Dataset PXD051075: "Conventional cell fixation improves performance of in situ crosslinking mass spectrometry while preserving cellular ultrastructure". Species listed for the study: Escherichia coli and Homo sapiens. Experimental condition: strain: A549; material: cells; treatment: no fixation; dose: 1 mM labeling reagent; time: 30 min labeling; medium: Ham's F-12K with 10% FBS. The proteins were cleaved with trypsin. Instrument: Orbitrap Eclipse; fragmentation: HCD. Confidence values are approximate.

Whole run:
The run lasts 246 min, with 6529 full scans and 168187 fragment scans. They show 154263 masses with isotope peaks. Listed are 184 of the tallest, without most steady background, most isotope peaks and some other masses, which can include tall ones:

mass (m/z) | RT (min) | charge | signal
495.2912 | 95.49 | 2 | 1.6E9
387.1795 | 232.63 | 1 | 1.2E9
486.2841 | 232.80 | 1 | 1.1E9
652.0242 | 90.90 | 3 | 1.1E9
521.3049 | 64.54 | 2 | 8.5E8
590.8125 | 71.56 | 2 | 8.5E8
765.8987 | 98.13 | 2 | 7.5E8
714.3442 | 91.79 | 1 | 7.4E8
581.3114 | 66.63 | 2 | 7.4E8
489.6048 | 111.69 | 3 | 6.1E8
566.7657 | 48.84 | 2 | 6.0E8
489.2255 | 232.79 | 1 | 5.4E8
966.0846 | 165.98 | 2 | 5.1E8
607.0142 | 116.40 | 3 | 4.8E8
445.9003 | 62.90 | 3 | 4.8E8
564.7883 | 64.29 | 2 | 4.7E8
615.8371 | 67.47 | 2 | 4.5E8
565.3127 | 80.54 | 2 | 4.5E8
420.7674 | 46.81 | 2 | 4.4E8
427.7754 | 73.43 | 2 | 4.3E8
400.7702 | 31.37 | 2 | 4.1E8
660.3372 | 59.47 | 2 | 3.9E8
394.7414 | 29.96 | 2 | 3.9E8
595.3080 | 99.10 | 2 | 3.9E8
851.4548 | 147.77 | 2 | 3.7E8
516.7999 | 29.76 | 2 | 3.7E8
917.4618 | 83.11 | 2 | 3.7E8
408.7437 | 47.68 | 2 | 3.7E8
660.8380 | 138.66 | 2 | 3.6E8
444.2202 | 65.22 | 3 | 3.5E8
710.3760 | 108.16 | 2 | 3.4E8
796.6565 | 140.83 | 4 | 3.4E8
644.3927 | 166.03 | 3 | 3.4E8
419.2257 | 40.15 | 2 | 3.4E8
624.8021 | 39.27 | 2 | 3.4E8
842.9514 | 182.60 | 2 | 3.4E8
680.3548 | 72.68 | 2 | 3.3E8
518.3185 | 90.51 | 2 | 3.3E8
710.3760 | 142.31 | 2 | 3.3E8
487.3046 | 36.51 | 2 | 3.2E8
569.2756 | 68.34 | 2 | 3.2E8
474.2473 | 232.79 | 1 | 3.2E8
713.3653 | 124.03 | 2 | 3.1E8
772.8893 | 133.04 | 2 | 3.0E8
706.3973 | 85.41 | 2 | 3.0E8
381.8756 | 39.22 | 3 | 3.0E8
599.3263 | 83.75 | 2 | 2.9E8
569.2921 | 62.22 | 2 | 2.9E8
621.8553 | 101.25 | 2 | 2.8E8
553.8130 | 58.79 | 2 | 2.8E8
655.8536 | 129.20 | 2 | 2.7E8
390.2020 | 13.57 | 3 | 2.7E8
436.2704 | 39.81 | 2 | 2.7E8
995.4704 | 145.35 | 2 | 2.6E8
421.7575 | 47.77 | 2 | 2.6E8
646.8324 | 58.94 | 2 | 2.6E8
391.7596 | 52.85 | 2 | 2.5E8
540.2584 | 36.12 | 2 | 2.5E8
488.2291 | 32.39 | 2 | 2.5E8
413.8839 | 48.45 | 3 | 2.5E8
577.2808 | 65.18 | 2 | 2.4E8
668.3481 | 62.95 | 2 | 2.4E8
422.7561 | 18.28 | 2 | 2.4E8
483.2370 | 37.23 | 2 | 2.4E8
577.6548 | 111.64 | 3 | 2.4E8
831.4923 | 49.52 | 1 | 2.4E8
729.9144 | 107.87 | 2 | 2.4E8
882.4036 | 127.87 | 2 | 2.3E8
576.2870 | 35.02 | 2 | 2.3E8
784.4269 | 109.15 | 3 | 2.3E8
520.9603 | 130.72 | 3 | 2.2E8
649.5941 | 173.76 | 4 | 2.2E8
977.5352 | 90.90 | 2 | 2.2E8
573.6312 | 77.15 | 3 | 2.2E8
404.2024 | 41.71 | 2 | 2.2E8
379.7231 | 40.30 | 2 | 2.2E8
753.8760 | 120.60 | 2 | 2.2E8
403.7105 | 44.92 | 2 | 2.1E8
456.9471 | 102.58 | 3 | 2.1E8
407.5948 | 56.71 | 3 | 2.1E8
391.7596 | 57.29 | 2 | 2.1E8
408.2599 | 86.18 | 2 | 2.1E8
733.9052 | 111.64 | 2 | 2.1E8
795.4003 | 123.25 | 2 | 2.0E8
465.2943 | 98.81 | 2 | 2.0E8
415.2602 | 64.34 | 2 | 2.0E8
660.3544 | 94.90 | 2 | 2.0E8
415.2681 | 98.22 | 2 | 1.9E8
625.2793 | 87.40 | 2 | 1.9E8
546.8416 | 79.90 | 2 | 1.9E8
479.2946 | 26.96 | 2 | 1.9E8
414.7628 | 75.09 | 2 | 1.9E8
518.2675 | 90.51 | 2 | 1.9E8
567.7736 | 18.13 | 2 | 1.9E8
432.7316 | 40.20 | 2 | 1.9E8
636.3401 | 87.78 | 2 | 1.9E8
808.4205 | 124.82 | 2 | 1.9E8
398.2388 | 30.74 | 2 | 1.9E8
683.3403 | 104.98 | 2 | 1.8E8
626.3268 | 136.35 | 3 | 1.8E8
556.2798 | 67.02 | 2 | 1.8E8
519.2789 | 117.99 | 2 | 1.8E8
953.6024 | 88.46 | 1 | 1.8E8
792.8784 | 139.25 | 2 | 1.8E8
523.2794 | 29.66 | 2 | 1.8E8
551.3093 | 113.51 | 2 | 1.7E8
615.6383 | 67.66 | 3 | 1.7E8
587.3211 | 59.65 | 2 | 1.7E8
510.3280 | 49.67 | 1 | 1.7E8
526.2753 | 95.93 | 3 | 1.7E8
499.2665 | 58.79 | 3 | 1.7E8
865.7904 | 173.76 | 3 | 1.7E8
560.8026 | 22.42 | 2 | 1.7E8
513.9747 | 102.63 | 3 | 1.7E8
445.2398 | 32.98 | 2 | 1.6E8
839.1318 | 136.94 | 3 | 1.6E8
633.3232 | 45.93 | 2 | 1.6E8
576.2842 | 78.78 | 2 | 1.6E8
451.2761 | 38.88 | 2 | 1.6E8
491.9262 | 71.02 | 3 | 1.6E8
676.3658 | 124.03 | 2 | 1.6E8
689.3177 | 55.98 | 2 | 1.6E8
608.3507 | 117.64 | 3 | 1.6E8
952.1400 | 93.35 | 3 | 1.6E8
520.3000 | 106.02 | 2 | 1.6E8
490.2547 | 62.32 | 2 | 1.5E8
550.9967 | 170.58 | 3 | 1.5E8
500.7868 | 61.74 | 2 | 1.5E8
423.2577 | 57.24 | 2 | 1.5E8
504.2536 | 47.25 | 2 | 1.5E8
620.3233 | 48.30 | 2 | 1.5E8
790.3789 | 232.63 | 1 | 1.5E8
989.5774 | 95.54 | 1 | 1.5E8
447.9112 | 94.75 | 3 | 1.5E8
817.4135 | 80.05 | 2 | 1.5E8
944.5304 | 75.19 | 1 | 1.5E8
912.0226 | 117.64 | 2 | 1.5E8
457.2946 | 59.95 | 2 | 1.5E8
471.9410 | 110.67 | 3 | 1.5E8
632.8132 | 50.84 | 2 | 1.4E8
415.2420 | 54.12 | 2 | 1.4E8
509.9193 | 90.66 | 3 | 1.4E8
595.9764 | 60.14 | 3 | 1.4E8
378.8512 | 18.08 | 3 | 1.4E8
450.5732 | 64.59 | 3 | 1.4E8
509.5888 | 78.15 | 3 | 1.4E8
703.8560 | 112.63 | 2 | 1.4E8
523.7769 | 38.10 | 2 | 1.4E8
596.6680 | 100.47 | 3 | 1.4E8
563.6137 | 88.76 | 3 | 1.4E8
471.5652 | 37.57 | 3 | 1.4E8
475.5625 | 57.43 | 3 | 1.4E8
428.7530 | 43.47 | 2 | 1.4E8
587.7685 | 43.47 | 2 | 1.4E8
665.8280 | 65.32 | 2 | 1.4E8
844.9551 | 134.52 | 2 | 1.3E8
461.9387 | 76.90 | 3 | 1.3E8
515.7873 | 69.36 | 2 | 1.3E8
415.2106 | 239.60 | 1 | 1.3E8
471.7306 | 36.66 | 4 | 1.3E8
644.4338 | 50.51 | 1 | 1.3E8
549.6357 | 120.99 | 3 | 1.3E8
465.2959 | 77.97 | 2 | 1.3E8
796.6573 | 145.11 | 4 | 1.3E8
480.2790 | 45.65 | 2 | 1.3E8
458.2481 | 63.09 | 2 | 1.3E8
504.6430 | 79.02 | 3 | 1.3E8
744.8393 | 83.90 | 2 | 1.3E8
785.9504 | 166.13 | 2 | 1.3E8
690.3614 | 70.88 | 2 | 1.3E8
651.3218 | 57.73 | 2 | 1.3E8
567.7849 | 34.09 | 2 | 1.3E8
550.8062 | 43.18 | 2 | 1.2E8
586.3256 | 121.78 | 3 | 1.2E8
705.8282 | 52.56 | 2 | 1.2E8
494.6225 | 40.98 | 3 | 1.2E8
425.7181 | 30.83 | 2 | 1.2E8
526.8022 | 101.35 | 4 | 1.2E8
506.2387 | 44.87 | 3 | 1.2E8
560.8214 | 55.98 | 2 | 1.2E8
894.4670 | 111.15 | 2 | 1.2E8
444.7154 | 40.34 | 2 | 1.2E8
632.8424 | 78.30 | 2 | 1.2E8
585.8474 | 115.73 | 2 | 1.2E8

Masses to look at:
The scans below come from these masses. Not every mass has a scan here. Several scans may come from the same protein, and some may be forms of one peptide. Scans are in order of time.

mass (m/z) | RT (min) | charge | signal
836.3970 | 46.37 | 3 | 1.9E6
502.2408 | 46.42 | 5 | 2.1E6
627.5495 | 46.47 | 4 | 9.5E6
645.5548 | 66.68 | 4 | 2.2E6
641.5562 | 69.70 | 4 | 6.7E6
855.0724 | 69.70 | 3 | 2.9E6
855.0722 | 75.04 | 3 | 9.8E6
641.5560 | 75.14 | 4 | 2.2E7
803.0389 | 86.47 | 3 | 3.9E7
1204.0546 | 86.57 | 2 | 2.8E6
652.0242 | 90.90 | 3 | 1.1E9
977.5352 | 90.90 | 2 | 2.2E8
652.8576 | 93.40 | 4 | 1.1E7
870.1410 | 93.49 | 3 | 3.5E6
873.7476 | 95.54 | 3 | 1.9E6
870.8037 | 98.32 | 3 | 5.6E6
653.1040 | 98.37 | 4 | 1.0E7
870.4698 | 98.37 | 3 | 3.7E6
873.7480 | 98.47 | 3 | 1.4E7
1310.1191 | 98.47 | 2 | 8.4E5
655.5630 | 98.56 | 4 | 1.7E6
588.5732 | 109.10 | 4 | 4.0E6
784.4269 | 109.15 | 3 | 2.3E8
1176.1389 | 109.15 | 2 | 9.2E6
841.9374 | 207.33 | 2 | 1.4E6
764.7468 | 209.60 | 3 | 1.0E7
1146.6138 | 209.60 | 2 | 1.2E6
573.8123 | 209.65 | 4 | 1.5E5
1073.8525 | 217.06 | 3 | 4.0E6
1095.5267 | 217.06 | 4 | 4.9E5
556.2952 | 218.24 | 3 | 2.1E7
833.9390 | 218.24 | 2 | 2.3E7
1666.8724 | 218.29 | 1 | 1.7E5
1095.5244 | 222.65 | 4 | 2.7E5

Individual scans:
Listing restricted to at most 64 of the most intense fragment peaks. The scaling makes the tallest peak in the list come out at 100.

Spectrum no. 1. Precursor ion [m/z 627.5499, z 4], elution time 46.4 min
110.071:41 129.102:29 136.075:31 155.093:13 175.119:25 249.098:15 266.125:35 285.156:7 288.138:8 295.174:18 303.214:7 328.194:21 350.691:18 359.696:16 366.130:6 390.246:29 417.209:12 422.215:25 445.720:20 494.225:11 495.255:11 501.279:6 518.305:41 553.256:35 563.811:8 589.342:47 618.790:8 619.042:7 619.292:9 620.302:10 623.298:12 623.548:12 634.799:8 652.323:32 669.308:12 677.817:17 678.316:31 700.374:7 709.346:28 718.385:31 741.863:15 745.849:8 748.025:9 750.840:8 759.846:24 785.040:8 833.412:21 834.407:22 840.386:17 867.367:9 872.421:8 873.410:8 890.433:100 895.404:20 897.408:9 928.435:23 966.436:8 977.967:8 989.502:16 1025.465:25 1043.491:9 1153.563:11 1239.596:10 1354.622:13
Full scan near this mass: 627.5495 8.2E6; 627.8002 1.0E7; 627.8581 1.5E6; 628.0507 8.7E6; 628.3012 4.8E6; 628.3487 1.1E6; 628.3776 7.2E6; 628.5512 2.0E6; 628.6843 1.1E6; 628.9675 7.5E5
Interpreted peaks: immonium H 110.071; immonium Y 136.075; y1 175.119; b2-NH3 249.098; b2 266.125; int(QGV) 285.156; int(GVM) 288.138; y5^2+ 295.174; y2 303.214; y6-H2O^2+ 350.691; y6^2+ 359.696; int(DSY) 366.130; y3 390.246; y7^2+ 417.209; b4 422.215; y8^2+ 445.720; int(KDSY) 494.225; y9^2+ 495.255; y4-NH3 501.279; y4 518.305; b5 553.256; y5 589.342; y17^3+ 619.292; y11^2+ 620.302; parent-NH3^4+ 623.298; parent-NH3^4+ 13C 623.548; b12^2+ 634.799; b6 652.323; b13-H2O^2+ 669.308; y12^2+ 677.817; b13^2+ 678.316; y6-H2O 700.374; b7 709.346; y6 718.385; y13^2+ 741.863; y21^3+ 748.025; b14-H2O^2+ 750.840; b14^2+ 759.846; y7 833.412; y15^2+ 834.407; b8 840.386; y8-H2O 872.421; y8-NH3 873.410; y8 890.433; b17^2+ 895.404; b9 897.408; y17^2+ 928.435; y18^2+ 977.967; y9 989.502; b10 1025.465; y19^2+ 1043.491; b11 1153.563; y11 1239.596; y12 1354.622
Leading candidate: HQGVMVGMGQKDSYVGDEAQSKR (prob. 0.99)

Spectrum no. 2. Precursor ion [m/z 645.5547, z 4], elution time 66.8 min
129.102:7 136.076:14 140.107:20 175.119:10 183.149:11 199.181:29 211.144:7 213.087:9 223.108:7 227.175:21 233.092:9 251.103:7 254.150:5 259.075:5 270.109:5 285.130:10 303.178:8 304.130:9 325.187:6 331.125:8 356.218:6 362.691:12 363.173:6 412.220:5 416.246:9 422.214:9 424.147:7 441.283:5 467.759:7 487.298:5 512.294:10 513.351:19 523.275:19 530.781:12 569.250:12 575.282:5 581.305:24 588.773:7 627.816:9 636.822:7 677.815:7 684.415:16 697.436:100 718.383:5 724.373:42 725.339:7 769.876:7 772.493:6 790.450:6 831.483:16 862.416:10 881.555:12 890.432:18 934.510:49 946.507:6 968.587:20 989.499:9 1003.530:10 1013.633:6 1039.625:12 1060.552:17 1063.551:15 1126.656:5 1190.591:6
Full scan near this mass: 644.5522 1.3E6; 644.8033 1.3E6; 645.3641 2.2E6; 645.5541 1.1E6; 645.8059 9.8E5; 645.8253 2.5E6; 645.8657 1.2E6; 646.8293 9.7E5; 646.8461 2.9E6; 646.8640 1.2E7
Interpreted peaks: immonium Y 136.076; y1 175.119; b5^2+ 285.130; b7^2+ 363.173; b4 422.214; b5 569.250; y15^3+ 575.282; y12^2+ 677.815; y6 718.383; b7 725.339; y13^2+ 769.876; y15^2+ 862.416; y8 890.432; y9 989.499
Leading candidate: HQGVM[Oxidation]VGMGQK[Propionyl]DSYVGDEAQSKR (prob. 0.40)

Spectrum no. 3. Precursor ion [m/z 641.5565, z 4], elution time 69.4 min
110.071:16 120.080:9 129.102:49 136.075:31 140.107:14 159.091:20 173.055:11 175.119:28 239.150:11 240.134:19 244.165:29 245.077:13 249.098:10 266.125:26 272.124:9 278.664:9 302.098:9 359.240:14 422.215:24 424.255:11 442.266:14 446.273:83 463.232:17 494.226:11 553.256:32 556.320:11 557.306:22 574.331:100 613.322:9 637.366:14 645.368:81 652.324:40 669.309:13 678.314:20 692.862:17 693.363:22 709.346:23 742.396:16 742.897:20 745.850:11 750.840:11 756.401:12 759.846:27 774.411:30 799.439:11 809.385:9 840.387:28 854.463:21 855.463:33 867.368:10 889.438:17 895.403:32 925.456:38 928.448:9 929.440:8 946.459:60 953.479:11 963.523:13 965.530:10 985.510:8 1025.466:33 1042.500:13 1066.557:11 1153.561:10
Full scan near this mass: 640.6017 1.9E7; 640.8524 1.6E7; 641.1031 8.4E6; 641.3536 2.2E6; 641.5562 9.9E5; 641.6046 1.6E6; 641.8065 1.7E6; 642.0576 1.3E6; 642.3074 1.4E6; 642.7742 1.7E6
Against scan 1, the neutral mass is about 56.03 Da heavier. The peaks in common include scan 1's b7, b8, b10, b11, b13^2+, b14^2+, b17^2+ and y1. Moved by the same mass: scan 1's y2 to 359.240, y3 to 446.273, y4 to 574.331, y5 to 645.368, y6 to 774.411.
Interpreted peaks: immonium H 110.071; immonium Y 136.075; int(GD) 173.055; y1 175.119; int(DE) 245.077; b2-NH3 249.098; b2 266.125; int(VGD) 272.124; y4-H2O^2+ 278.664; int(GDE) 302.098; y2 359.240; b4 422.215; y3 446.273; int(KDSY) 494.226; b5 553.256; y4-H2O 556.320; y4-NH3 557.306; y4 574.331; y5 645.368; b6 652.324; b13-H2O^2+ 669.309; b13^2+ 678.314; b7 709.346; b14-H2O^2+ 750.840; y6-H2O 756.401; b14^2+ 759.846; y6 774.411; b15^2+ 809.385; b8 840.387; y7 889.438; b17^2+ 895.403; y8-H2O 928.448; y8-NH3 929.440; y8 946.459; b10 1025.466; b11 1153.561
Leading candidate: HQGVMVGMGQKDSYVGDEAQSK[Propionyl]R (prob. 0.90)

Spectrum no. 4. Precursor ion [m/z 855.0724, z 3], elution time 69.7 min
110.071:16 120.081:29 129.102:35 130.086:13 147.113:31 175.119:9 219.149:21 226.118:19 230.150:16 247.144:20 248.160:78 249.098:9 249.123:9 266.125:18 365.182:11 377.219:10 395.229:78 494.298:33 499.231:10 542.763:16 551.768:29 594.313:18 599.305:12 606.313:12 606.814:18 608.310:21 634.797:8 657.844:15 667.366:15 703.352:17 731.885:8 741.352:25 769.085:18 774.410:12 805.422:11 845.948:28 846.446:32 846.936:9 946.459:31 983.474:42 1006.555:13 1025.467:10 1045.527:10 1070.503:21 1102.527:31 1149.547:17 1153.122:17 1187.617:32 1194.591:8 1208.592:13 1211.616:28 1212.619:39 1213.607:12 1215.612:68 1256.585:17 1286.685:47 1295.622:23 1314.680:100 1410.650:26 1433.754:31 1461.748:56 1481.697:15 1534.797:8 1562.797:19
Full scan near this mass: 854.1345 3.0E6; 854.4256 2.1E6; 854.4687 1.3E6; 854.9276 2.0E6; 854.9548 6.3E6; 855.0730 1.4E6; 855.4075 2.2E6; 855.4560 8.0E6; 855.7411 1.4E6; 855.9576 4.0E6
Interpreted peaks: immonium H 110.071; y1 175.119; b2-NH3 249.098; b2 266.125; b12^2+ 634.797; y6 774.410; y8 946.459; b10 1025.467; y9 1045.527; y21^2+ 1149.547; y10 1208.592; y11 1295.622; y12 1410.650
Leading candidate: HQGVMVGMGQKDSYVGDEAQSK[Propionyl]R (prob. 0.30)

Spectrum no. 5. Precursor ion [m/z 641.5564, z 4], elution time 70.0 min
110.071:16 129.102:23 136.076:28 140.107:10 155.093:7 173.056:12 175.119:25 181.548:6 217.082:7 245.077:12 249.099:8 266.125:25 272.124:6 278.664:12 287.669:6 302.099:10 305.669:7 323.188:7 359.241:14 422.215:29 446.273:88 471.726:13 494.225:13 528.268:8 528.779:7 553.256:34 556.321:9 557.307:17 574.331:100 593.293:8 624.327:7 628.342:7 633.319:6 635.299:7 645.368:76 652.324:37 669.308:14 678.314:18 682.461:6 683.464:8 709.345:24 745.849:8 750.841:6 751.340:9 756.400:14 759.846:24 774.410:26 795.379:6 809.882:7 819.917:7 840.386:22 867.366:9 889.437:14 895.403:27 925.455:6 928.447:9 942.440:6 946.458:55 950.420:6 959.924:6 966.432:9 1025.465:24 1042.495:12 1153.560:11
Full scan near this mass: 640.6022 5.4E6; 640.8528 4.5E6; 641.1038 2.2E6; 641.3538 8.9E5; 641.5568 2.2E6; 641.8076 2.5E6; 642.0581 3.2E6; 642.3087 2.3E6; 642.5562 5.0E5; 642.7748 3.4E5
The same precursor as scan 3. Shared peaks include that scan's y1, y2, y3, y4, y5, y6, y7 and y8.
Interpreted peaks: immonium H 110.071; immonium Y 136.076; int(GD) 173.056; y1 175.119; int(DE-CO) 217.082; int(DE) 245.077; b2-NH3 249.099; b2 266.125; int(VGD) 272.124; y4-H2O^2+ 278.664; y4^2+ 287.669; int(GDE) 302.099; y5^2+ 323.188; y2 359.241; b4 422.215; y3 446.273; int(KDSY) 494.225; b5 553.256; y4-H2O 556.321; y4-NH3 557.307; y4 574.331; a6 624.327; y5-NH3 628.342; b6-NH3 635.299; y5 645.368; b6 652.324; b13-H2O^2+ 669.308; b13^2+ 678.314; b7 709.345; b14-H2O^2+ 750.841; b14-NH3^2+ 751.340; y6-H2O 756.400; b14^2+ 759.846; y6 774.410; b8 840.386; y7 889.437; b17^2+ 895.403; y8-H2O 928.447; y8 946.458; b18^2+ 959.924; b10 1025.465; b11 1153.560
Leading candidate: HQGVMVGMGQKDSYVGDEAQSK[Propionyl]R (prob. 0.90)

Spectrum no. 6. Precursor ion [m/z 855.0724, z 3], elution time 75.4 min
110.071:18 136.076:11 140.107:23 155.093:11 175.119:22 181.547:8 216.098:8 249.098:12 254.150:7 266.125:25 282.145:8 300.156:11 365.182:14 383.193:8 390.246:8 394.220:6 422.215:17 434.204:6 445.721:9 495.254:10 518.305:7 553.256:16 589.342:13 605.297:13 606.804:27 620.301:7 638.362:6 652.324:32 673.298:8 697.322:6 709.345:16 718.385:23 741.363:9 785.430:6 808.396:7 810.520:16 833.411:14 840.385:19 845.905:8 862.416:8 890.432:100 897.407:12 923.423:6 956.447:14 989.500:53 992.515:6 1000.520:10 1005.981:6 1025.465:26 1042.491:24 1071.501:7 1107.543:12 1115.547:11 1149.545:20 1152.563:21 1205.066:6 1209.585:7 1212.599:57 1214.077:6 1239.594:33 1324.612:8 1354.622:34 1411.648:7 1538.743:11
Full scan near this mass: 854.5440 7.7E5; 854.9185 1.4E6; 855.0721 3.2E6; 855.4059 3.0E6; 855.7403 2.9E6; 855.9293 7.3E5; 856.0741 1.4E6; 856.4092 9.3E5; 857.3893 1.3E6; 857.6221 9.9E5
Same neutral mass as scan 5, in a different charge state, but 5 min later. A modification may sit on another residue here, which would move the fragments between the two sites. The peaks in common include that scan's b2, b4, b5, b6, b7, b8, b10 and y1.
Interpreted peaks: immonium H 110.071; immonium Y 136.076; y1 175.119; int(QS) 216.098; b2-NH3 249.098; b2 266.125; int(K[Propionyl]D) 300.156; y3 390.246; a4 394.220; b4 422.215; y8^2+ 445.721; y9^2+ 495.254; y4 518.305; b5 553.256; y5 589.342; b11^2+ 605.297; y11^2+ 620.301; b6 652.324; b13-H2O^2+ 697.322; b7 709.345; y6 718.385; y7 833.411; b8 840.385; y15^2+ 862.416; y8 890.432; b9 897.407; b17^2+ 923.423; y17^2+ 956.447; y9 989.500; y18^2+ 1005.981; b10 1025.465; y19^2+ 1071.501; y21^2+ 1149.545; y10 1152.563; y22-NH3^2+ 1205.066; b11 1209.585; y11 1239.594; b12 1324.612; y12 1354.622; b13 1411.648; y13 1538.743
Leading candidate: HQGVMVGMGQK[Propionyl]DSYVGDEAQSKR (prob. 0.90)

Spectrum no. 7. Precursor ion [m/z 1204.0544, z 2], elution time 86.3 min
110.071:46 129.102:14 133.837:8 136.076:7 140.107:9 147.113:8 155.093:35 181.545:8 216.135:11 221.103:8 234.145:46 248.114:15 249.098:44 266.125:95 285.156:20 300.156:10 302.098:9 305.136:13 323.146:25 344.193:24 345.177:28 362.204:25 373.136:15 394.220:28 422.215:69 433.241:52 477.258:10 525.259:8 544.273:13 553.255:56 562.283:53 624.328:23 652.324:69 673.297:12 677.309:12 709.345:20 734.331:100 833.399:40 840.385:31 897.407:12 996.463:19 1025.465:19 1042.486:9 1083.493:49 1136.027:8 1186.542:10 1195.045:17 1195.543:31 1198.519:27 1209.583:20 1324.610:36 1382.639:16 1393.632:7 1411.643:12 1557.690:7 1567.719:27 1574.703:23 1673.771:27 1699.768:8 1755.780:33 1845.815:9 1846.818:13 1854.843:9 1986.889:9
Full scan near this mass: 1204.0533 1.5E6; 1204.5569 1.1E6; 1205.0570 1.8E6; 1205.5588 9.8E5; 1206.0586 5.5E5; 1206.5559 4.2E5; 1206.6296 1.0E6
Relative to scan 6, the neutral mass is about 156.10 Da lighter. The peaks in common include that scan's b6, b7, b8, b9, b10, b11, b12 and b13. Shifted by that mass: scan 6's y3 to 234.145 (y2 here), y4 to 362.204 (y3 here), y5 to 433.241 (y4 here), y6 to 562.283 (y5 here), y7 to 677.309 (y6 here).
Interpreted peaks: immonium H 110.071; y1-H2O 129.102; immonium Y 136.076; y1 147.113; y2-H2O 216.135; y2 234.145; b2-H2O 248.114; b2-NH3 249.098; b2 266.125; int(QGV) 285.156; int(K[Propionyl]D) 300.156; int(GDE) 302.098; b3-H2O 305.136; b3 323.146; y3-H2O 344.193; y3-NH3 345.177; y3 362.204; int(GDEA) 373.136; a4 394.220; b4 422.215; y4 433.241; a5 525.259; y5-H2O 544.273; b5 553.255; y5 562.283; a6 624.328; b6 652.324; y6 677.309; b7 709.345; y7 734.331; y8 833.399; b8 840.385; b9 897.407; y9 996.463; b10 1025.465; y10 1083.493; parent-H2O^2+ 1195.045; parent-NH3^2+ 1195.543; y11 1198.519; b11 1209.583; b12 1324.610; y12 1382.639; b13-H2O 1393.632; b13 1411.643; b14-NH3 1557.690; y14 1567.719; b14 1574.703; b15 1673.771; y16 1755.780; b17 1845.815; b17 13C 1846.818; y17 1854.843
Leading candidate: HQGVMVGMGQK[Propionyl]DSYVGDEAQSK (prob. 0.90)

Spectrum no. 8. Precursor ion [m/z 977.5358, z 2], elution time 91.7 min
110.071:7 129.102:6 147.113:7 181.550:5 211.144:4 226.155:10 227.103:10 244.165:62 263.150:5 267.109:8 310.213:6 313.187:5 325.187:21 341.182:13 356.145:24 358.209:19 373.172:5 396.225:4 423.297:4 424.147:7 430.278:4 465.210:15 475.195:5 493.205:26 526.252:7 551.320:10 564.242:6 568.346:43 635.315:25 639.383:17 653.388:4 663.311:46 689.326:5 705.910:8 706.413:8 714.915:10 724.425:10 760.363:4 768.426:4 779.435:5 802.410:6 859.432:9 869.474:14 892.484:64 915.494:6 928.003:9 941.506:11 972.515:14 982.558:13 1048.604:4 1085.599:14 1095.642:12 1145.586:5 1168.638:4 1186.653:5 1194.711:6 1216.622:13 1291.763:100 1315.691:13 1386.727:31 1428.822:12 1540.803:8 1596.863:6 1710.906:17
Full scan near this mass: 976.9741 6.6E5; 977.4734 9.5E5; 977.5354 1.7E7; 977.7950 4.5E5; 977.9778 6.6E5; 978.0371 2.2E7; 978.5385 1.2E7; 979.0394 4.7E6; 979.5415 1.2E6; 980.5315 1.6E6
Interpreted peaks: immonium H 110.071; y1-H2O 129.102; y1 147.113; int(PL) 211.144; y2-H2O 226.155; int(PE) 227.103; y2 244.165; int(EH) 267.109; int(PVL) 310.213; int(PLN) 325.187; y3-NH3 341.182; int(PEE) 356.145; y3 358.209; int(APLN) 396.225; int(PVLL) 423.297; int(PEEH) 493.205; b5 526.252; y5-NH3 551.320; y5 568.346; a6 635.315; y6 639.383; int(PVLLTE) 653.388; b6 663.311; int(PEEHPV) 689.326; y13-H2O^2+ 705.910; y13-H2O^2+ 13C 706.413; y13^2+ 714.915; b7 760.363; y7 768.426; y14^2+ 779.435; b8 859.432; y8 869.474; y16^2+ 892.484; y17^2+ 928.003; b9 972.515; y9 982.558; b10 1085.599; y10 1095.642; b11-H2O 1168.638; b11 1186.653; y11 1194.711; y12 1291.763; b12 1315.691; b13 1386.727; y13 1428.822; b15 1596.863; b16 1710.906
Leading candidate: VAPEEHPVLLTEAPLNPK (prob. 0.99)

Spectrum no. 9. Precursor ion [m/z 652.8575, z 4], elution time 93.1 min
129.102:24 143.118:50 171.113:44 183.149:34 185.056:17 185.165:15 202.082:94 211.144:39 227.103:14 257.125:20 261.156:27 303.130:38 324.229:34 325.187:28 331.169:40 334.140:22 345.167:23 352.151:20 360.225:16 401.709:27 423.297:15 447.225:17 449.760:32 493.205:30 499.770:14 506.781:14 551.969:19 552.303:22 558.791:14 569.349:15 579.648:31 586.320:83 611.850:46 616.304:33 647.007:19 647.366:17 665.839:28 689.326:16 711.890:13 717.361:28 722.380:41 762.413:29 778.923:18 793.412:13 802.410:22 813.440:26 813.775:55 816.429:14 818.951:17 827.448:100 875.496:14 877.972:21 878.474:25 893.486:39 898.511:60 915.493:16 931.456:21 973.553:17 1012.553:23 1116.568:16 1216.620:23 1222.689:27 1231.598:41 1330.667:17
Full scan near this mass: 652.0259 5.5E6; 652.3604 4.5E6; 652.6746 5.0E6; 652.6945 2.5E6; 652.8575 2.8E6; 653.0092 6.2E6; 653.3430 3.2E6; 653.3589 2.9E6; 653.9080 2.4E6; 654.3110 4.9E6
Interpreted peaks: y1-H2O 129.102; a2 143.118; b2 171.113; int(PLN) 325.187; int(PVLL) 423.297; y7^2+ 449.760; int(PEEH) 493.205; y8^2+ 506.781; y10^2+ 611.850; y11^2+ 647.366; int(PEEHPV) 689.326; y12^2+ 711.890; y13^2+ 762.413; y21^3+ 813.440; y21^3+ 13C 813.775; y14^2+ 818.951; y15^2+ 875.496; y7 898.511; y17^2+ 973.553; y8 1012.553; y10 1222.689
Leading candidate: VAPEEHPVLLTEAPLNPK[Propionyl]ANREK (prob. 0.35)

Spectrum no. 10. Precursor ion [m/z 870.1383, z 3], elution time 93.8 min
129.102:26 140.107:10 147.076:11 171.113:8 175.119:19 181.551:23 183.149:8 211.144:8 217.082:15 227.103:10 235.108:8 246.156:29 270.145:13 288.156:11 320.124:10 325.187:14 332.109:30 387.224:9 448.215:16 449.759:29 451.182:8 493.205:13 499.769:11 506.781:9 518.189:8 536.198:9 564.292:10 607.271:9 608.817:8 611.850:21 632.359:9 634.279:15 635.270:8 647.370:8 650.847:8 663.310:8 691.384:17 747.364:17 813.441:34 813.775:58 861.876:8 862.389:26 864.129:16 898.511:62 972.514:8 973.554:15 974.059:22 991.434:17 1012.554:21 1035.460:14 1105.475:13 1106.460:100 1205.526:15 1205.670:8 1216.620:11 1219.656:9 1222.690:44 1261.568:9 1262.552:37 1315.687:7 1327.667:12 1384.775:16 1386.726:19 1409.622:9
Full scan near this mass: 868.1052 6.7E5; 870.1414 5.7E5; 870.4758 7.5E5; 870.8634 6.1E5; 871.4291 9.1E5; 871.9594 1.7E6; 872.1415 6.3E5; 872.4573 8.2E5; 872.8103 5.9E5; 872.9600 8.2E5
Interpreted peaks: y1-H2O 129.102; b2 171.113; int(PLN) 325.187; y7^2+ 449.759; int(PEEH) 493.205; y8^2+ 506.781; y10^2+ 611.850; y11^2+ 647.370; b6 663.310; y21^3+ 813.441; y21^3+ 13C 813.775; y7 898.511; b9 972.514; y17^2+ 973.554; y17^2+ 13C 974.059; y8 1012.554; y10-NH3 1205.670; y21^2+ 1219.656; y10 1222.690; b12 1315.687; b13 1386.726
Leading candidate: VAPEEHPVLLTEAPLNPK[Propionyl]ANREK (prob. 0.40)

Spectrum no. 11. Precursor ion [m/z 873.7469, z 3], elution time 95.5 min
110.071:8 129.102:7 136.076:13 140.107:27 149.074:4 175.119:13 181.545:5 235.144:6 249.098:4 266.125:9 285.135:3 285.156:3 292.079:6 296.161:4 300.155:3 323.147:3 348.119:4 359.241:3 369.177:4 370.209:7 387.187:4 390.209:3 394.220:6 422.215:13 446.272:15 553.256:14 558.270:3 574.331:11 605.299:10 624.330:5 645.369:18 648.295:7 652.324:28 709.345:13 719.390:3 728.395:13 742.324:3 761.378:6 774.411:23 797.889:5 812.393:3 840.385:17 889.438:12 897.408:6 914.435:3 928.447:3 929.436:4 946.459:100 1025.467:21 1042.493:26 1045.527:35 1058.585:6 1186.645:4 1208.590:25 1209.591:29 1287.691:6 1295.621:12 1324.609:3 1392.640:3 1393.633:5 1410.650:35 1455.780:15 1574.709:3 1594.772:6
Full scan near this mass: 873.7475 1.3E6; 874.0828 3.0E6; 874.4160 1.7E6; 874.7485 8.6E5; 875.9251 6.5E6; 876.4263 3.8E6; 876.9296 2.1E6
Compared with scan 3, the neutral mass is about 56.02 Da heavier. The peaks in common include scan 3's y1, y2, y3, y4, y5, y6, y7 and y8. Moved by the same mass: scan 3's b11 to 1209.591.
Interpreted peaks: immonium H 110.071; immonium Y 136.076; y1 175.119; b2-NH3 249.098; b2 266.125; int(QGV) 285.156; int(K[Propionyl]D) 300.155; b3 323.147; y2 359.241; int(K[Propionyl]DS-H2O) 369.177; int(GQK[Propionyl]) 370.209; int(K[Propionyl]DS) 387.187; a4 394.220; b4 422.215; y3 446.272; b5 553.256; y4 574.331; b11^2+ 605.299; a6 624.330; y5 645.369; b6 652.324; b7 709.345; y6 774.411; y13^2+ 797.889; a8 812.393; b8 840.385; y7 889.438; b9 897.408; y8-H2O 928.447; y8-NH3 929.436; y8 946.459; b10 1025.467; y9 1045.527; y10 1208.590; b11 1209.591; y11 1295.621; b12 1324.609; y12-H2O 1392.640; b13-H2O 1393.633; y12 1410.650; b14 1574.709; y13 1594.772
Leading candidate: HQGVMVGMGQK[Propionyl]DSYVGDEAQSK[Propionyl]R (prob. 0.90)

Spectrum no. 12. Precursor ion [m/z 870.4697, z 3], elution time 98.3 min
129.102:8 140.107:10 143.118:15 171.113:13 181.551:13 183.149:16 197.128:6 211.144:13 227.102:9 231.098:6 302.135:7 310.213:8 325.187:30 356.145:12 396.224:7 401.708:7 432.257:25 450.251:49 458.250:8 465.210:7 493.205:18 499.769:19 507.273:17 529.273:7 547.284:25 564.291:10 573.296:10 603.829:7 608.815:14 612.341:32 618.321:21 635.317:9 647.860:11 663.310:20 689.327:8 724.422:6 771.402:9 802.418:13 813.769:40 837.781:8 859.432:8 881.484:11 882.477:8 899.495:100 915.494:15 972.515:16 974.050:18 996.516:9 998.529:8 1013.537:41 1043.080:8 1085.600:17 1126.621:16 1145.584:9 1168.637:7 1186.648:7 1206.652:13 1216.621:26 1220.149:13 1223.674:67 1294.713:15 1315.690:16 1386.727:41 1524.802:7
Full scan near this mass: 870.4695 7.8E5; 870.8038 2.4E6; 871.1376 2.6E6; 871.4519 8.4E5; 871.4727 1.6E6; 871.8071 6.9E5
Relative to scan 8, this peptide measures about 655.33 Da heavier. The peaks in common include that scan's b6, b8, b9, b10, b11, b12 and b13. Shifted by that mass: scan 8's y2 to 899.495 (y7 here), y3 to 1013.537 (y8 here), y5 to 1223.674 (y10 here), y6 to 1294.713 (y11 here), y8 to 1524.802 (y13 here).
Interpreted peaks: y1-H2O 129.102; a2 143.118; b2 171.113; int(PL-CO) 183.149; int(PV) 197.128; int(PL) 211.144; int(PE) 227.102; int(TE) 231.098; int(TEA) 302.135; int(PVL) 310.213; int(PLN) 325.187; int(PEE) 356.145; int(APLN) 396.224; y3 432.257; y7^2+ 450.251; int(PEEH) 493.205; y8^2+ 507.273; y4-NH3 529.273; y10-NH3^2+ 603.829; y10^2+ 612.341; y11^2+ 647.860; b6 663.310; int(PEEHPV) 689.327; y21^3+ 813.769; b8 859.432; y7-H2O 881.484; y7-NH3 882.477; y7 899.495; b9 972.515; y17^2+ 974.050; y8-NH3 996.516; y8 1013.537; b10 1085.600; y9 1126.621; b11-H2O 1168.637; b11 1186.648; y10-NH3 1206.652; y21^2+ 1220.149; y10 1223.674; y11 1294.713; b12 1315.690; b13 1386.727; y13 1524.802
Leading candidate: VAPEEHPVLLTEAPLNPK[Carbamidomethyl]ANREK (prob. 0.70)

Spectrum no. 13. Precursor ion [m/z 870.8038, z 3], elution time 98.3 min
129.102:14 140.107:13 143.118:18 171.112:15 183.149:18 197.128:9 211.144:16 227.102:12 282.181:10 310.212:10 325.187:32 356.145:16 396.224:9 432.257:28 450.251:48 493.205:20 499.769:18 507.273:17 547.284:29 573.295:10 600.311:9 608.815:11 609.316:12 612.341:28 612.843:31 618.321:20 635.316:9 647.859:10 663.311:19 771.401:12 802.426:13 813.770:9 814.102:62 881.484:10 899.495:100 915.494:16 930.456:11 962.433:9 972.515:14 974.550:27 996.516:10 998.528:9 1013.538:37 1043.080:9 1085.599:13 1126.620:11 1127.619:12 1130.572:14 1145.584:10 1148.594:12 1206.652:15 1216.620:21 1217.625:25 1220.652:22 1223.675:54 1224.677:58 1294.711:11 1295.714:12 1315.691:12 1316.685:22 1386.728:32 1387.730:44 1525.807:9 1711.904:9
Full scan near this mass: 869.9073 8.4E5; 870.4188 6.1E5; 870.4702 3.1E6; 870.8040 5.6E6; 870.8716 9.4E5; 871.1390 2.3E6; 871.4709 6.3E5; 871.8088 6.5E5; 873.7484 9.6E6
Interpreted peaks: y1-H2O 129.102; a2 143.118; b2 171.112; int(APL) 282.181; int(PVL) 310.212; int(PLN) 325.187; int(PEE) 356.145; int(APLN) 396.224; y3 432.257; int(PEEH) 493.205; y5-NH3 600.311; y10^2+ 612.843; a6 635.316; b6 663.311; y21^3+ 814.102; b9 972.515; y17^2+ 974.550; y8-H2O 996.516; y18^2+ 1043.080; b10 1085.599; y9 1127.619; y10-H2O 1206.652; y21^2+ 1220.652; y10 1224.677; y11 1295.714; b12 1315.691; b13 1386.728; b13 13C 1387.730; y13 1525.807
Leading candidate: VAPEEHPVLLTEAPLNPK[Carboxymethyl]ANREK (prob. 0.35)

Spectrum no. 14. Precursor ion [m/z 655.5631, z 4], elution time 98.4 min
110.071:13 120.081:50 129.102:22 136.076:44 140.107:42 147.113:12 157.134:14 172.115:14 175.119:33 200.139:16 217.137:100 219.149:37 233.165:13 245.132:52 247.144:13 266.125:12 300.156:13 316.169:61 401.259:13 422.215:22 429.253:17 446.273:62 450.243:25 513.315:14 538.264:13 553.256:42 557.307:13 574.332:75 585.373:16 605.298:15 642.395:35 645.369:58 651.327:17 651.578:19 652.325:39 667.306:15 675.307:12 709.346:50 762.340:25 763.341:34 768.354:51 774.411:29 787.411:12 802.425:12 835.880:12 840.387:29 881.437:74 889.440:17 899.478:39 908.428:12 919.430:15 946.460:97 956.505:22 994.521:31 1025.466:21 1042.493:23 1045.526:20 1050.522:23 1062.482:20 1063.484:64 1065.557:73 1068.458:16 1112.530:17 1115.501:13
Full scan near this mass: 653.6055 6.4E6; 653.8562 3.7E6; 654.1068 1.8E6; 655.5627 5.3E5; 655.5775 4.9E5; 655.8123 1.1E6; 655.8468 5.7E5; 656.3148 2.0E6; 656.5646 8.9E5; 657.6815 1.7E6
Same neutral mass as scan 11, at another charge, but 3 min later. Shared peaks include that scan's y1, y3, y4, y5, y6, y7, y8 and y9.
Interpreted peaks: immonium H 110.071; immonium Y 136.076; y1 175.119; b2 266.125; int(K[Propionyl]D) 300.156; b4 422.215; y3 446.273; b5 553.256; y4-NH3 557.307; y4 574.332; b11^2+ 605.298; y5 645.369; b6 652.325; b7 709.346; y6 774.411; b8 840.387; y7 889.440; y8 946.460; b10 1025.466; y9 1045.526
Leading candidate: HQGVMVGMGQK[Propionyl]DSYVGDEAQSK[Propionyl]R (prob. 0.90)

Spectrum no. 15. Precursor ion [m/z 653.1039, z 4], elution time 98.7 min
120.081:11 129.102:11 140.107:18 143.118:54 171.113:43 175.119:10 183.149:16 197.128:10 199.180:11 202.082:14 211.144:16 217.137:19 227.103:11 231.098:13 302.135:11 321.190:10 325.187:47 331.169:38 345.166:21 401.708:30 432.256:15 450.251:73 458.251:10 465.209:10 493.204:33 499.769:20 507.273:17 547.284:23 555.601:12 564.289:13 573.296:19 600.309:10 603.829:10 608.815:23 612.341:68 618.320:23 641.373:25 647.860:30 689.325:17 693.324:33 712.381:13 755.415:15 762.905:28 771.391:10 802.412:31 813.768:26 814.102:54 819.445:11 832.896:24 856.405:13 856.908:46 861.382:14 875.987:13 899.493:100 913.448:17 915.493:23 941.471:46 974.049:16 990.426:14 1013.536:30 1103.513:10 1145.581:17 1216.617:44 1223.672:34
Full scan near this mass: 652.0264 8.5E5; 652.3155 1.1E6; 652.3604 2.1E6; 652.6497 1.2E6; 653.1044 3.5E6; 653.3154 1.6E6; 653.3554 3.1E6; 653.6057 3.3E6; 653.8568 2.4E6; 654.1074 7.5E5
Relative to scan 8, this peptide measures about 655.33 Da heavier. Shifted by that mass: that scan's y2 to 899.493 (y7 here), y3 to 1013.536 (y8 here), y5 to 1223.672 (y10 here).
Interpreted peaks: y1-H2O 129.102; a2 143.118; b2 171.113; int(TEA) 302.135; int(PLN) 325.187; y3 432.256; y7^2+ 450.251; y8^2+ 507.273; y5-NH3 600.309; y10-NH3^2+ 603.829; y10^2+ 612.341; y11^2+ 647.860; y12^2+ 712.381; y13^2+ 762.905; y21^3+ 813.768; y21^3+ 13C 814.102; y14^2+ 819.445; y15^2+ 875.987; y7 899.493; y17^2+ 974.049; y8 1013.536; y10 1223.672
Leading candidate: VAPEEHPVLLTEAPLNPK[Carbamidomethyl]ANREK (prob. 0.70)

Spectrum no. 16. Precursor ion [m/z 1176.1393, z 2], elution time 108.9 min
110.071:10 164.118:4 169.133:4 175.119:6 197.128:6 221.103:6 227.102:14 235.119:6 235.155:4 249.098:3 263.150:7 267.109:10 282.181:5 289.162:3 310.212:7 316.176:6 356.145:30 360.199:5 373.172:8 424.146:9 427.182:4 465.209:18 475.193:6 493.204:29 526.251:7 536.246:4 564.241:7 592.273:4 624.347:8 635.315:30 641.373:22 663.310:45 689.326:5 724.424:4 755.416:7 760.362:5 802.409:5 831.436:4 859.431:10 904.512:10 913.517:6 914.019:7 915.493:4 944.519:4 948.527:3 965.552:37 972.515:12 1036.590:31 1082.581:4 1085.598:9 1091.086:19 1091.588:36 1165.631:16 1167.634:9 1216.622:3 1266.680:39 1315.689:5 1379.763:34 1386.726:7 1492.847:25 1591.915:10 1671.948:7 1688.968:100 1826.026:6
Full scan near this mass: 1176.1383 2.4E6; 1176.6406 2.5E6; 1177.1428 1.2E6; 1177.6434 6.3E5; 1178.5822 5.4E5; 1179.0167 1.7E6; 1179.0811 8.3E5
Against scan 8, this peptide measures about 397.21 Da heavier. The peaks in common include that scan's b5, b6, b7, b8, b9, b10, b12 and b13. Moved by the same mass: that scan's y2 to 641.373 (y5 here), y3 to 755.416 (y6 here), y5 to 965.552 (y8 here), y6 to 1036.590 (y9 here), y7 to 1165.631 (y10 here).
Interpreted peaks: immonium H 110.071; int(PV-CO) 169.133; y1 175.119; int(PV) 197.128; int(PE) 227.102; int(HP) 235.119; int(EH-H2O) 249.098; int(EH) 267.109; int(PK[Propionyl]) 282.181; y2 289.162; int(PVL) 310.212; int(PEE) 356.145; y3 360.199; int(APEE) 427.182; int(PEEH) 493.204; b5 526.251; y5-NH3 624.347; a6 635.315; y5 641.373; b6 663.310; int(PEEHPV) 689.326; y6 755.416; b7 760.362; a8 831.436; b8 859.431; y16-H2O^2+ 904.512; y16^2+ 913.517; y16^2+ 13C 914.019; a9 944.519; y8-NH3 948.527; y8 965.552; b9 972.515; y9 1036.590; y19-NH3^2+ 1082.581; b10 1085.598; y19^2+ 1091.086; y19^2+ 13C 1091.588; y10 1165.631; parent-NH3^2+ 1167.634; y11 1266.680; b12 1315.689; y12 1379.763; b13 1386.726; y13 1492.847; y14 1591.915; y15-NH3 1671.948; y15 1688.968; y16 1826.026
Leading candidate: VAPEEHPVLLTEAPLNPK[Propionyl]ANR (prob. 0.90)

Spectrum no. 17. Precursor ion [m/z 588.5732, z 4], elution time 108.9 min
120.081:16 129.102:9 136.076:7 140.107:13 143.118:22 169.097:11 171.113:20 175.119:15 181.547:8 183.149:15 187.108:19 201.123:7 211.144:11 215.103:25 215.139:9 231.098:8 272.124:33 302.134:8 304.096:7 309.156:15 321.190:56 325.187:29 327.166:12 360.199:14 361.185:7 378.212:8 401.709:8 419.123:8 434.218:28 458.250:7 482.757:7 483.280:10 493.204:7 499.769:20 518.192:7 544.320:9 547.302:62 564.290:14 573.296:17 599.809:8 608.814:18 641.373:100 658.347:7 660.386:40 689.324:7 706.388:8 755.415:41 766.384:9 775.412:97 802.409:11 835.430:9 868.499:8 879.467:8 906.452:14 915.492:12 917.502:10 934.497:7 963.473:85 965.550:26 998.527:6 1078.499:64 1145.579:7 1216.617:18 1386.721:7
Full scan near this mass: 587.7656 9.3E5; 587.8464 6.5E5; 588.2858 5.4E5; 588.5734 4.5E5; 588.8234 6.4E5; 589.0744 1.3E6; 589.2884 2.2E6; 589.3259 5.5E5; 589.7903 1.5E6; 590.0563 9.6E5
Interpreted peaks: a2 143.118; b2 171.113; y1 175.119; int(TEA) 302.134; y5^2+ 321.190; int(PLN) 325.187; y3 360.199; y6^2+ 378.212; y8^2+ 483.280; int(PEEH) 493.204; y4 544.320; y5 641.373; b12^2+ 658.347; int(PEEHPV) 689.324; y6 755.415; y7 868.499; y8 965.550; b13 1386.721
Leading candidate: VAPEEHPVLLTEAPLNPK[Propionyl]ANR (prob. 0.40)

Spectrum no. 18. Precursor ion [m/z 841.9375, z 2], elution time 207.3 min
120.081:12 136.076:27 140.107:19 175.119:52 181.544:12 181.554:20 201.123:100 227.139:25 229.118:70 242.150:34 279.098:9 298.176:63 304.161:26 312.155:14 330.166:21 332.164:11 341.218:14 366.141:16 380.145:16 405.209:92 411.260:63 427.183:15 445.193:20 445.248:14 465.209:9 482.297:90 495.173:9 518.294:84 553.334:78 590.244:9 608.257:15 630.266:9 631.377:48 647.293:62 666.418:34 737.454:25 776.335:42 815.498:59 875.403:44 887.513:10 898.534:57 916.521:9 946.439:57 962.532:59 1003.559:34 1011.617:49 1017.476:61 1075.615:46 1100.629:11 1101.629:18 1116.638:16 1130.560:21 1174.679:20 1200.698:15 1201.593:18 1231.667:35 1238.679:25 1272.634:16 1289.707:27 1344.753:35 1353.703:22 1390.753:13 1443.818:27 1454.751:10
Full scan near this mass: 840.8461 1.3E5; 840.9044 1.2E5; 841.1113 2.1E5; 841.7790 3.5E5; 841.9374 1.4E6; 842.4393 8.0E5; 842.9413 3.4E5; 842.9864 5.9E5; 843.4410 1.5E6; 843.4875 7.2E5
Interpreted peaks: immonium Y 136.076; y1 175.119; a2 201.123; b2 229.118; y2 304.161; b3-H2O 312.155; b3 330.166; int(TDY) 380.145; y3 405.209; b4-H2O 427.183; b4 445.193; int(LM[Oxidation]K[Propionyl]) 445.248; y4 518.294; b5-H2O 590.244; b5 608.257; y5 631.377; y6 815.498; y7-CH4SO 898.534; y7 962.532; y8-CH4SO 1011.617; y8 1075.615; y9-CH4SO 1174.679; y9 1238.679; y10-CH4SO 1289.707; y10 1353.703; y11-CH4SO 1390.753; y11 1454.751
Leading candidate: DLTDYLM[Oxidation]K[Propionyl]ILTER (prob. 0.90)

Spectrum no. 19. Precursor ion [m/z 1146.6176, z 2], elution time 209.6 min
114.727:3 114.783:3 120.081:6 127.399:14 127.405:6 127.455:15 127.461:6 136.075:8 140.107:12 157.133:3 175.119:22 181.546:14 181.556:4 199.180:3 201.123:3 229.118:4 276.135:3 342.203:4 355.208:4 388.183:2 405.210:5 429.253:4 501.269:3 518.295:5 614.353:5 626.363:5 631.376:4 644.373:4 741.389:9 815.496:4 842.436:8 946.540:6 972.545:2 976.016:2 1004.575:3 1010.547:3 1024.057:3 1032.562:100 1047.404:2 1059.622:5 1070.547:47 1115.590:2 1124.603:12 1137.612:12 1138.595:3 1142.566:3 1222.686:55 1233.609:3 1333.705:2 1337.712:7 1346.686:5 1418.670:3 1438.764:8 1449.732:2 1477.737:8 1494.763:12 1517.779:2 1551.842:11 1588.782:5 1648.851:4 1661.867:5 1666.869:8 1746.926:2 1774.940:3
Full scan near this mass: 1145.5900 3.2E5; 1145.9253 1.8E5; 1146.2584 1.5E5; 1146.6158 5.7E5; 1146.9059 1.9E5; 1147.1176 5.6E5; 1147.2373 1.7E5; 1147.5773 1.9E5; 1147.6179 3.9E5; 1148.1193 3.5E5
Against scan 18, this peptide measures about 609.36 Da heavier. Shared peaks include that scan's y1, y3, y4, y5 and y6.
Interpreted peaks: immonium Y 136.075; y1 175.119; a2 201.123; b2 229.118; b3 342.203; y3-NH3 388.183; y3 405.210; int(LMK[Propionyl]) 429.253; y4-NH3 501.269; y4 518.295; y5-NH3 614.353; b6 626.363; y5 631.376; b7 741.389; y6 815.496; y7 946.540; y16^2+ 976.016; y17-NH3^2+ 1024.057; y17^2+ 1032.562; y8 1059.622; b10 1070.547; parent-H2O^2+ 1137.612; y9 1222.686; b11 1233.609; y10 1337.712; b12 1346.686; y11 1438.764; a13 1449.732; b13 1477.737; y12 1551.842; y13-H2O 1648.851; b14 1661.867; y13 1666.869; b15 1774.940
Leading candidate: LDLAGRDLTDYLMK[Propionyl]ILTER (prob. 0.90)

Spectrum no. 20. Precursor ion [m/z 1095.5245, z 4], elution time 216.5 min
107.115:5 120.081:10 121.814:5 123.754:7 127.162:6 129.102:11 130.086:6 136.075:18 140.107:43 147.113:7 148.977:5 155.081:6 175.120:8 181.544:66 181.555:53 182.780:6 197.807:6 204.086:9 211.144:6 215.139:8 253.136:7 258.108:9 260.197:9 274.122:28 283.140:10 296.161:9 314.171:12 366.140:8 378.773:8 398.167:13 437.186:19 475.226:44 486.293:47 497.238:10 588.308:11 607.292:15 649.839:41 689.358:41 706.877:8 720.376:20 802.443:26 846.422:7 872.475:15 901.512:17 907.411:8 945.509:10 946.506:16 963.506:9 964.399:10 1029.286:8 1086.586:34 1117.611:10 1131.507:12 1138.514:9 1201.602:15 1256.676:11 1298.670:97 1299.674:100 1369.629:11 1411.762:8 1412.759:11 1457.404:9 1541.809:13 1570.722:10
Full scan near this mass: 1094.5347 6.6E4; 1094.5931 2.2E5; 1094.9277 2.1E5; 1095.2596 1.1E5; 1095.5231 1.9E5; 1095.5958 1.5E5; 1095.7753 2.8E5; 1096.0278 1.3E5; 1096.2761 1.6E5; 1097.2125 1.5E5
Interpreted peaks: immonium F 120.081; immonium Y 136.075; y1 175.120; int(LP) 211.144; int(IT) 215.139; int(EQ) 258.108; b2 274.122; int(EK[Propionyl]-H2O) 296.161; int(EK[Propionyl]) 314.171; int(PDGQ) 398.167; b3 437.186; y4 475.226; int(PDGQV) 497.238; y5 588.308; b5 607.292; y12^2+ 649.839; y6 689.358; b6 720.376; y7 802.443; y8 901.512; y10 1086.586; y12 1298.670; y12 13C 1299.674; y13 1411.762; y13 13C 1412.759
Leading candidate: LC[Carbamidomethyl]YVALDFEQEMATAASSSSLEK[Propionyl]SYELPDGQVITIGNER as its M+1 isotope (prob. 0.40)

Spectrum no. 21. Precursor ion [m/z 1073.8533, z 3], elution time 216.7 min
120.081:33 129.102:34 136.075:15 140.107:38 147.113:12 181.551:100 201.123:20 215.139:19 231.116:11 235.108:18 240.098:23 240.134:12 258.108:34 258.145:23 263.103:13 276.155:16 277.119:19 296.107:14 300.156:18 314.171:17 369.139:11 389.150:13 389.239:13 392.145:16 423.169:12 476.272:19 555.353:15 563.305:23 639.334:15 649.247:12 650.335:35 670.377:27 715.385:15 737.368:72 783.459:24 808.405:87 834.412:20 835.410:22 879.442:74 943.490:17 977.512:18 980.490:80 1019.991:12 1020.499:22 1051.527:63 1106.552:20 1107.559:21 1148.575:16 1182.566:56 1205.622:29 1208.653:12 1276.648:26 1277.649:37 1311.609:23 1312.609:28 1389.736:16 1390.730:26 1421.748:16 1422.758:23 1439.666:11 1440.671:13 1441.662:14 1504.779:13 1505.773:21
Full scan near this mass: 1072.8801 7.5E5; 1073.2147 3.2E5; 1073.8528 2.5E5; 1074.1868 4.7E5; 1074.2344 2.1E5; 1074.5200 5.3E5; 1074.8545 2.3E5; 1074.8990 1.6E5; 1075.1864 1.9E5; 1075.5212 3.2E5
Interpreted peaks: immonium F 120.081; y1-H2O 129.102; immonium Y 136.075; y1 147.113; a2 201.123; int(DF-CO) 235.108; int(EQ-H2O) 240.098; int(EQ) 258.108; y2-H2O 258.145; int(DF) 263.103; y2 276.155; int(FE) 277.119; int(ALD) 300.156; int(EK[Propionyl]) 314.171; int(QEM) 389.150; y3 389.239; int(DFE) 392.145; int(C[Carbamidomethyl]YV) 423.169; y4 476.272; int(IKEK[Propionyl]) 555.353; y5 563.305; y6 650.335; b5 670.377; y7 737.368; b6 783.459; y8 808.405; y9 879.442; b7 943.490; y10 980.490; y11 1051.527; b8 1106.552; b8 13C 1107.559; y12 1182.566; b9 1205.622; y13 1311.609; y13 13C 1312.609; b11 1389.736; b11 13C 1390.730; y14 1439.666; y14 13C 1440.671; y14 13C2 1441.662; b12 1504.779; b12 13C 1505.773
Leading candidate: DIKEK[Propionyl]LC[Carbamidomethyl]YVALDFEQEMATAASSSSLEK (prob. 0.60) or DIK[Propionyl]EKLC[Carbamidomethyl]YVALDFEQEMATAASSSSLEK (prob. 0.30)
The fragments leave the site open.

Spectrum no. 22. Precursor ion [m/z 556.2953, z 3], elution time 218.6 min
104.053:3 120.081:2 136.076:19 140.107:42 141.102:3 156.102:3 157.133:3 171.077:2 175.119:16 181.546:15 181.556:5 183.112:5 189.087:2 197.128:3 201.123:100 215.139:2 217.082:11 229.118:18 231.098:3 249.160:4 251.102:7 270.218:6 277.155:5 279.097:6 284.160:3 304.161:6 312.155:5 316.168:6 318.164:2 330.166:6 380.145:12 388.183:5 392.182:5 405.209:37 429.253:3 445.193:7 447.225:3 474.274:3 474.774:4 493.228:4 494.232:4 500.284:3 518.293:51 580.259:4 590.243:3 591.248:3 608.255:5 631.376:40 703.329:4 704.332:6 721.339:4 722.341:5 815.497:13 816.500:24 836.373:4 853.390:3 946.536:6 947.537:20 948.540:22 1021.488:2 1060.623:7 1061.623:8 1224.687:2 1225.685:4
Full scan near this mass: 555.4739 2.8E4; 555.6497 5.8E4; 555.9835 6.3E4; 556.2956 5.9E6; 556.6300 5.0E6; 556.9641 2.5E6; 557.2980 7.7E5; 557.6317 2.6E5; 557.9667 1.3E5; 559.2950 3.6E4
Compared with scan 18, the neutral mass is about 16.00 Da lighter. Shared peaks include that scan's b4, b5, y1, y2, y3, y4, y5 and y6. Shifted by that mass: scan 18's y7 to 946.536.
Interpreted peaks: immonium M 104.053; immonium Y 136.076; y1 175.119; int(TD-CO) 189.087; int(LT-H2O) 197.128; a2 201.123; int(LT) 215.139; int(TD) 217.082; b2 229.118; int(TE) 231.098; int(YL-CO) 249.160; int(DY-CO) 251.102; int(YL) 277.155; int(DY) 279.097; y2 304.161; b3-H2O 312.155; int(MK[Propionyl]) 316.168; b3 330.166; int(TDY) 380.145; y3-NH3 388.183; int(DYL) 392.182; y3 405.209; int(LMK[Propionyl]) 429.253; b4 445.193; int(LTDY) 493.228; y4-H2O 500.284; y4 518.293; a5 580.259; b5-H2O 590.243; b5 608.255; y5 631.376; b6-H2O 703.329; b6 721.339; y6 815.497; y7 946.536
Leading candidate: DLTDYLMK[Propionyl]ILTER (prob. 0.90)

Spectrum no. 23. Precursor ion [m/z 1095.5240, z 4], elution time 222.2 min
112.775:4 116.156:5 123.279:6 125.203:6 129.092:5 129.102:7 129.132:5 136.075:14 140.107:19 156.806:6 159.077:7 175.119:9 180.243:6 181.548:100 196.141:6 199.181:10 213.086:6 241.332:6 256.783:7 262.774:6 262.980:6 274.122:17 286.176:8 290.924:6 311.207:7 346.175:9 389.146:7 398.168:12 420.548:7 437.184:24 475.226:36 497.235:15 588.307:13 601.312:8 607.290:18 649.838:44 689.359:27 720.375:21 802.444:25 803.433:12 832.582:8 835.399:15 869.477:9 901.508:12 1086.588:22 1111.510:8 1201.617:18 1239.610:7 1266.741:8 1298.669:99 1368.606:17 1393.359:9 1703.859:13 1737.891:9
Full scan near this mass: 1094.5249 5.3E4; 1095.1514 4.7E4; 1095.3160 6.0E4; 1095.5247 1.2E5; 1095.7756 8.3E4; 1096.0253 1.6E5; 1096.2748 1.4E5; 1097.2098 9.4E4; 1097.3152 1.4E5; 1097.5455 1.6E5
Interpreted peaks: immonium Y 136.075; int(AS) 159.077; y1 175.119; int(PD) 213.086; b2 274.122; int(QEM) 389.146; int(PDGQ) 398.168; b3 437.184; y4 475.226; int(PDGQV) 497.235; y5 588.307; y11^2+ 601.312; b5 607.290; y12^2+ 649.838; y6 689.359; b6 720.375; y7 802.444; b7 835.399; y8 901.508; y10 1086.588; b9 1111.510; y11 1201.617; y22^2+ 1239.610; y12 1298.669; b11 1368.606; y15 1703.859
Leading candidate: LC[Carbamidomethyl]YVALDFEQEMATAASSSSLEK[Propionyl]SYELPDGQVITIGNER as its M+1 isotope (prob. 0.40)

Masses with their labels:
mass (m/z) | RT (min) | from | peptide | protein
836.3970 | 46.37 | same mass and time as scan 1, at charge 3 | HQGVMVGMGQKDSYVGDEAQSKR | ACTG1 (or a close relative)
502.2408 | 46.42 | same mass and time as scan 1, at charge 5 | HQGVMVGMGQKDSYVGDEAQSKR | ACTG1 (or a close relative)
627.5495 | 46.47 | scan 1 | HQGVMVGMGQKDSYVGDEAQSKR | ACTG1 (or a close relative)
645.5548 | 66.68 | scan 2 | HQGVM[Oxidation]VGMGQK[Propionyl]DSYVGDEAQSKR (only a guess) | ACTG1 (or a close relative), if the peptide is right
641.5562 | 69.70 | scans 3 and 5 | HQGVMVGMGQKDSYVGDEAQSK[Propionyl]R | ACTG1 (or a close relative)
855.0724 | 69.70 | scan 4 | HQGVMVGMGQKDSYVGDEAQSK[Propionyl]R (only a guess) | ACTG1 (or a close relative), if the peptide is right
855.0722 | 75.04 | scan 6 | HQGVMVGMGQK[Propionyl]DSYVGDEAQSKR | ACTG1 (or a close relative)
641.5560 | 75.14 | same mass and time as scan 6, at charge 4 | HQGVMVGMGQK[Propionyl]DSYVGDEAQSKR | ACTG1 (or a close relative)
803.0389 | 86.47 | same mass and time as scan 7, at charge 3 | HQGVMVGMGQK[Propionyl]DSYVGDEAQSK | ACTG1 (or a close relative)
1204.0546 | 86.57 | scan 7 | HQGVMVGMGQK[Propionyl]DSYVGDEAQSK | ACTG1 (or a close relative)
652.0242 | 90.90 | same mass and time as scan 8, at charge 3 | VAPEEHPVLLTEAPLNPK | ACTG1 (or a close relative)
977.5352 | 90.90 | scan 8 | VAPEEHPVLLTEAPLNPK | ACTG1 (or a close relative)
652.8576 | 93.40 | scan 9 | VAPEEHPVLLTEAPLNPK[Propionyl]ANREK (only a guess) | ACTG1 (or a close relative), if the peptide is right
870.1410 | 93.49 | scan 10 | VAPEEHPVLLTEAPLNPK[Propionyl]ANREK (only a guess) | ACTG1 (or a close relative), if the peptide is right
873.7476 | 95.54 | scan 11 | HQGVMVGMGQK[Propionyl]DSYVGDEAQSK[Propionyl]R | ACTG1 (or a close relative)
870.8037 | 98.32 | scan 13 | VAPEEHPVLLTEAPLNPK[Carboxymethyl]ANREK (only a guess) | ACTG1 (or a close relative), if the peptide is right
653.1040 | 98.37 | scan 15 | VAPEEHPVLLTEAPLNPK[Carbamidomethyl]ANREK (uncertain) | ACTG1 (or a close relative), if the peptide is right
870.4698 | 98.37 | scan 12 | VAPEEHPVLLTEAPLNPK[Carbamidomethyl]ANREK (uncertain) | ACTG1 (or a close relative), if the peptide is right
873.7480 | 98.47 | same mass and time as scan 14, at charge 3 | HQGVMVGMGQK[Propionyl]DSYVGDEAQSK[Propionyl]R | ACTG1 (or a close relative)
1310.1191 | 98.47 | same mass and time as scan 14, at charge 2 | HQGVMVGMGQK[Propionyl]DSYVGDEAQSK[Propionyl]R | ACTG1 (or a close relative)
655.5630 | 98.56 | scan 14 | HQGVMVGMGQK[Propionyl]DSYVGDEAQSK[Propionyl]R | ACTG1 (or a close relative)
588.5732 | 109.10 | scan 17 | VAPEEHPVLLTEAPLNPK[Propionyl]ANR (only a guess) | ACTG1 (or a close relative), if the peptide is right
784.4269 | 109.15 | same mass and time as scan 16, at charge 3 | VAPEEHPVLLTEAPLNPK[Propionyl]ANR | ACTG1 (or a close relative)
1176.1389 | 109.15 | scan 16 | VAPEEHPVLLTEAPLNPK[Propionyl]ANR | ACTG1 (or a close relative)
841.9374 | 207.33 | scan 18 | DLTDYLM[Oxidation]K[Propionyl]ILTER | ACTG1 (or a close relative)
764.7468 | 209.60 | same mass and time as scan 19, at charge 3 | LDLAGRDLTDYLMK[Propionyl]ILTER | ACTG1 (or a close relative)
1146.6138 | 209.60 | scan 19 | LDLAGRDLTDYLMK[Propionyl]ILTER | ACTG1 (or a close relative)
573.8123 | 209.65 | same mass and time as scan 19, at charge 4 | LDLAGRDLTDYLMK[Propionyl]ILTER | ACTG1 (or a close relative)
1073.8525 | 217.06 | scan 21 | DIKEK[Propionyl]LC[Carbamidomethyl]YVALDFEQEMATAASSSSLEK (site uncertain) | ACTG1 (or a close relative)
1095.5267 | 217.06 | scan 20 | LC[Carbamidomethyl]YVALDFEQEMATAASSSSLEK[Propionyl]SYELPDGQVITIGNER as its M+1 isotope (only a guess) | ACTG1 (or a close relative), if the peptide is right
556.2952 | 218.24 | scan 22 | DLTDYLMK[Propionyl]ILTER | ACTG1 (or a close relative)
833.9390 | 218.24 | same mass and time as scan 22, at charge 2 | DLTDYLMK[Propionyl]ILTER | ACTG1 (or a close relative)
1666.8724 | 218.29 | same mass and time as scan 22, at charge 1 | DLTDYLMK[Propionyl]ILTER | ACTG1 (or a close relative)
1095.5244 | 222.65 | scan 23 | LC[Carbamidomethyl]YVALDFEQEMATAASSSSLEK[Propionyl]SYELPDGQVITIGNER as its M+1 isotope (only a guess) | ACTG1 (or a close relative), if the peptide is right

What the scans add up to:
- Scans 1, 3, 5, 6, 7, 8, 11, 14, 16, 18, 19, 21 and 22: 7 peptides of Actin, cytoplasmic 2 (ACTG1, P63261). These scans cover residues 40-62, 96-116, 178-196 and 211-238 of its 375 residues. Each could also come from a close relative. Scans 2, 4, 9, 10, 12, 13, 15, 17, 20 and 23 may belong here too.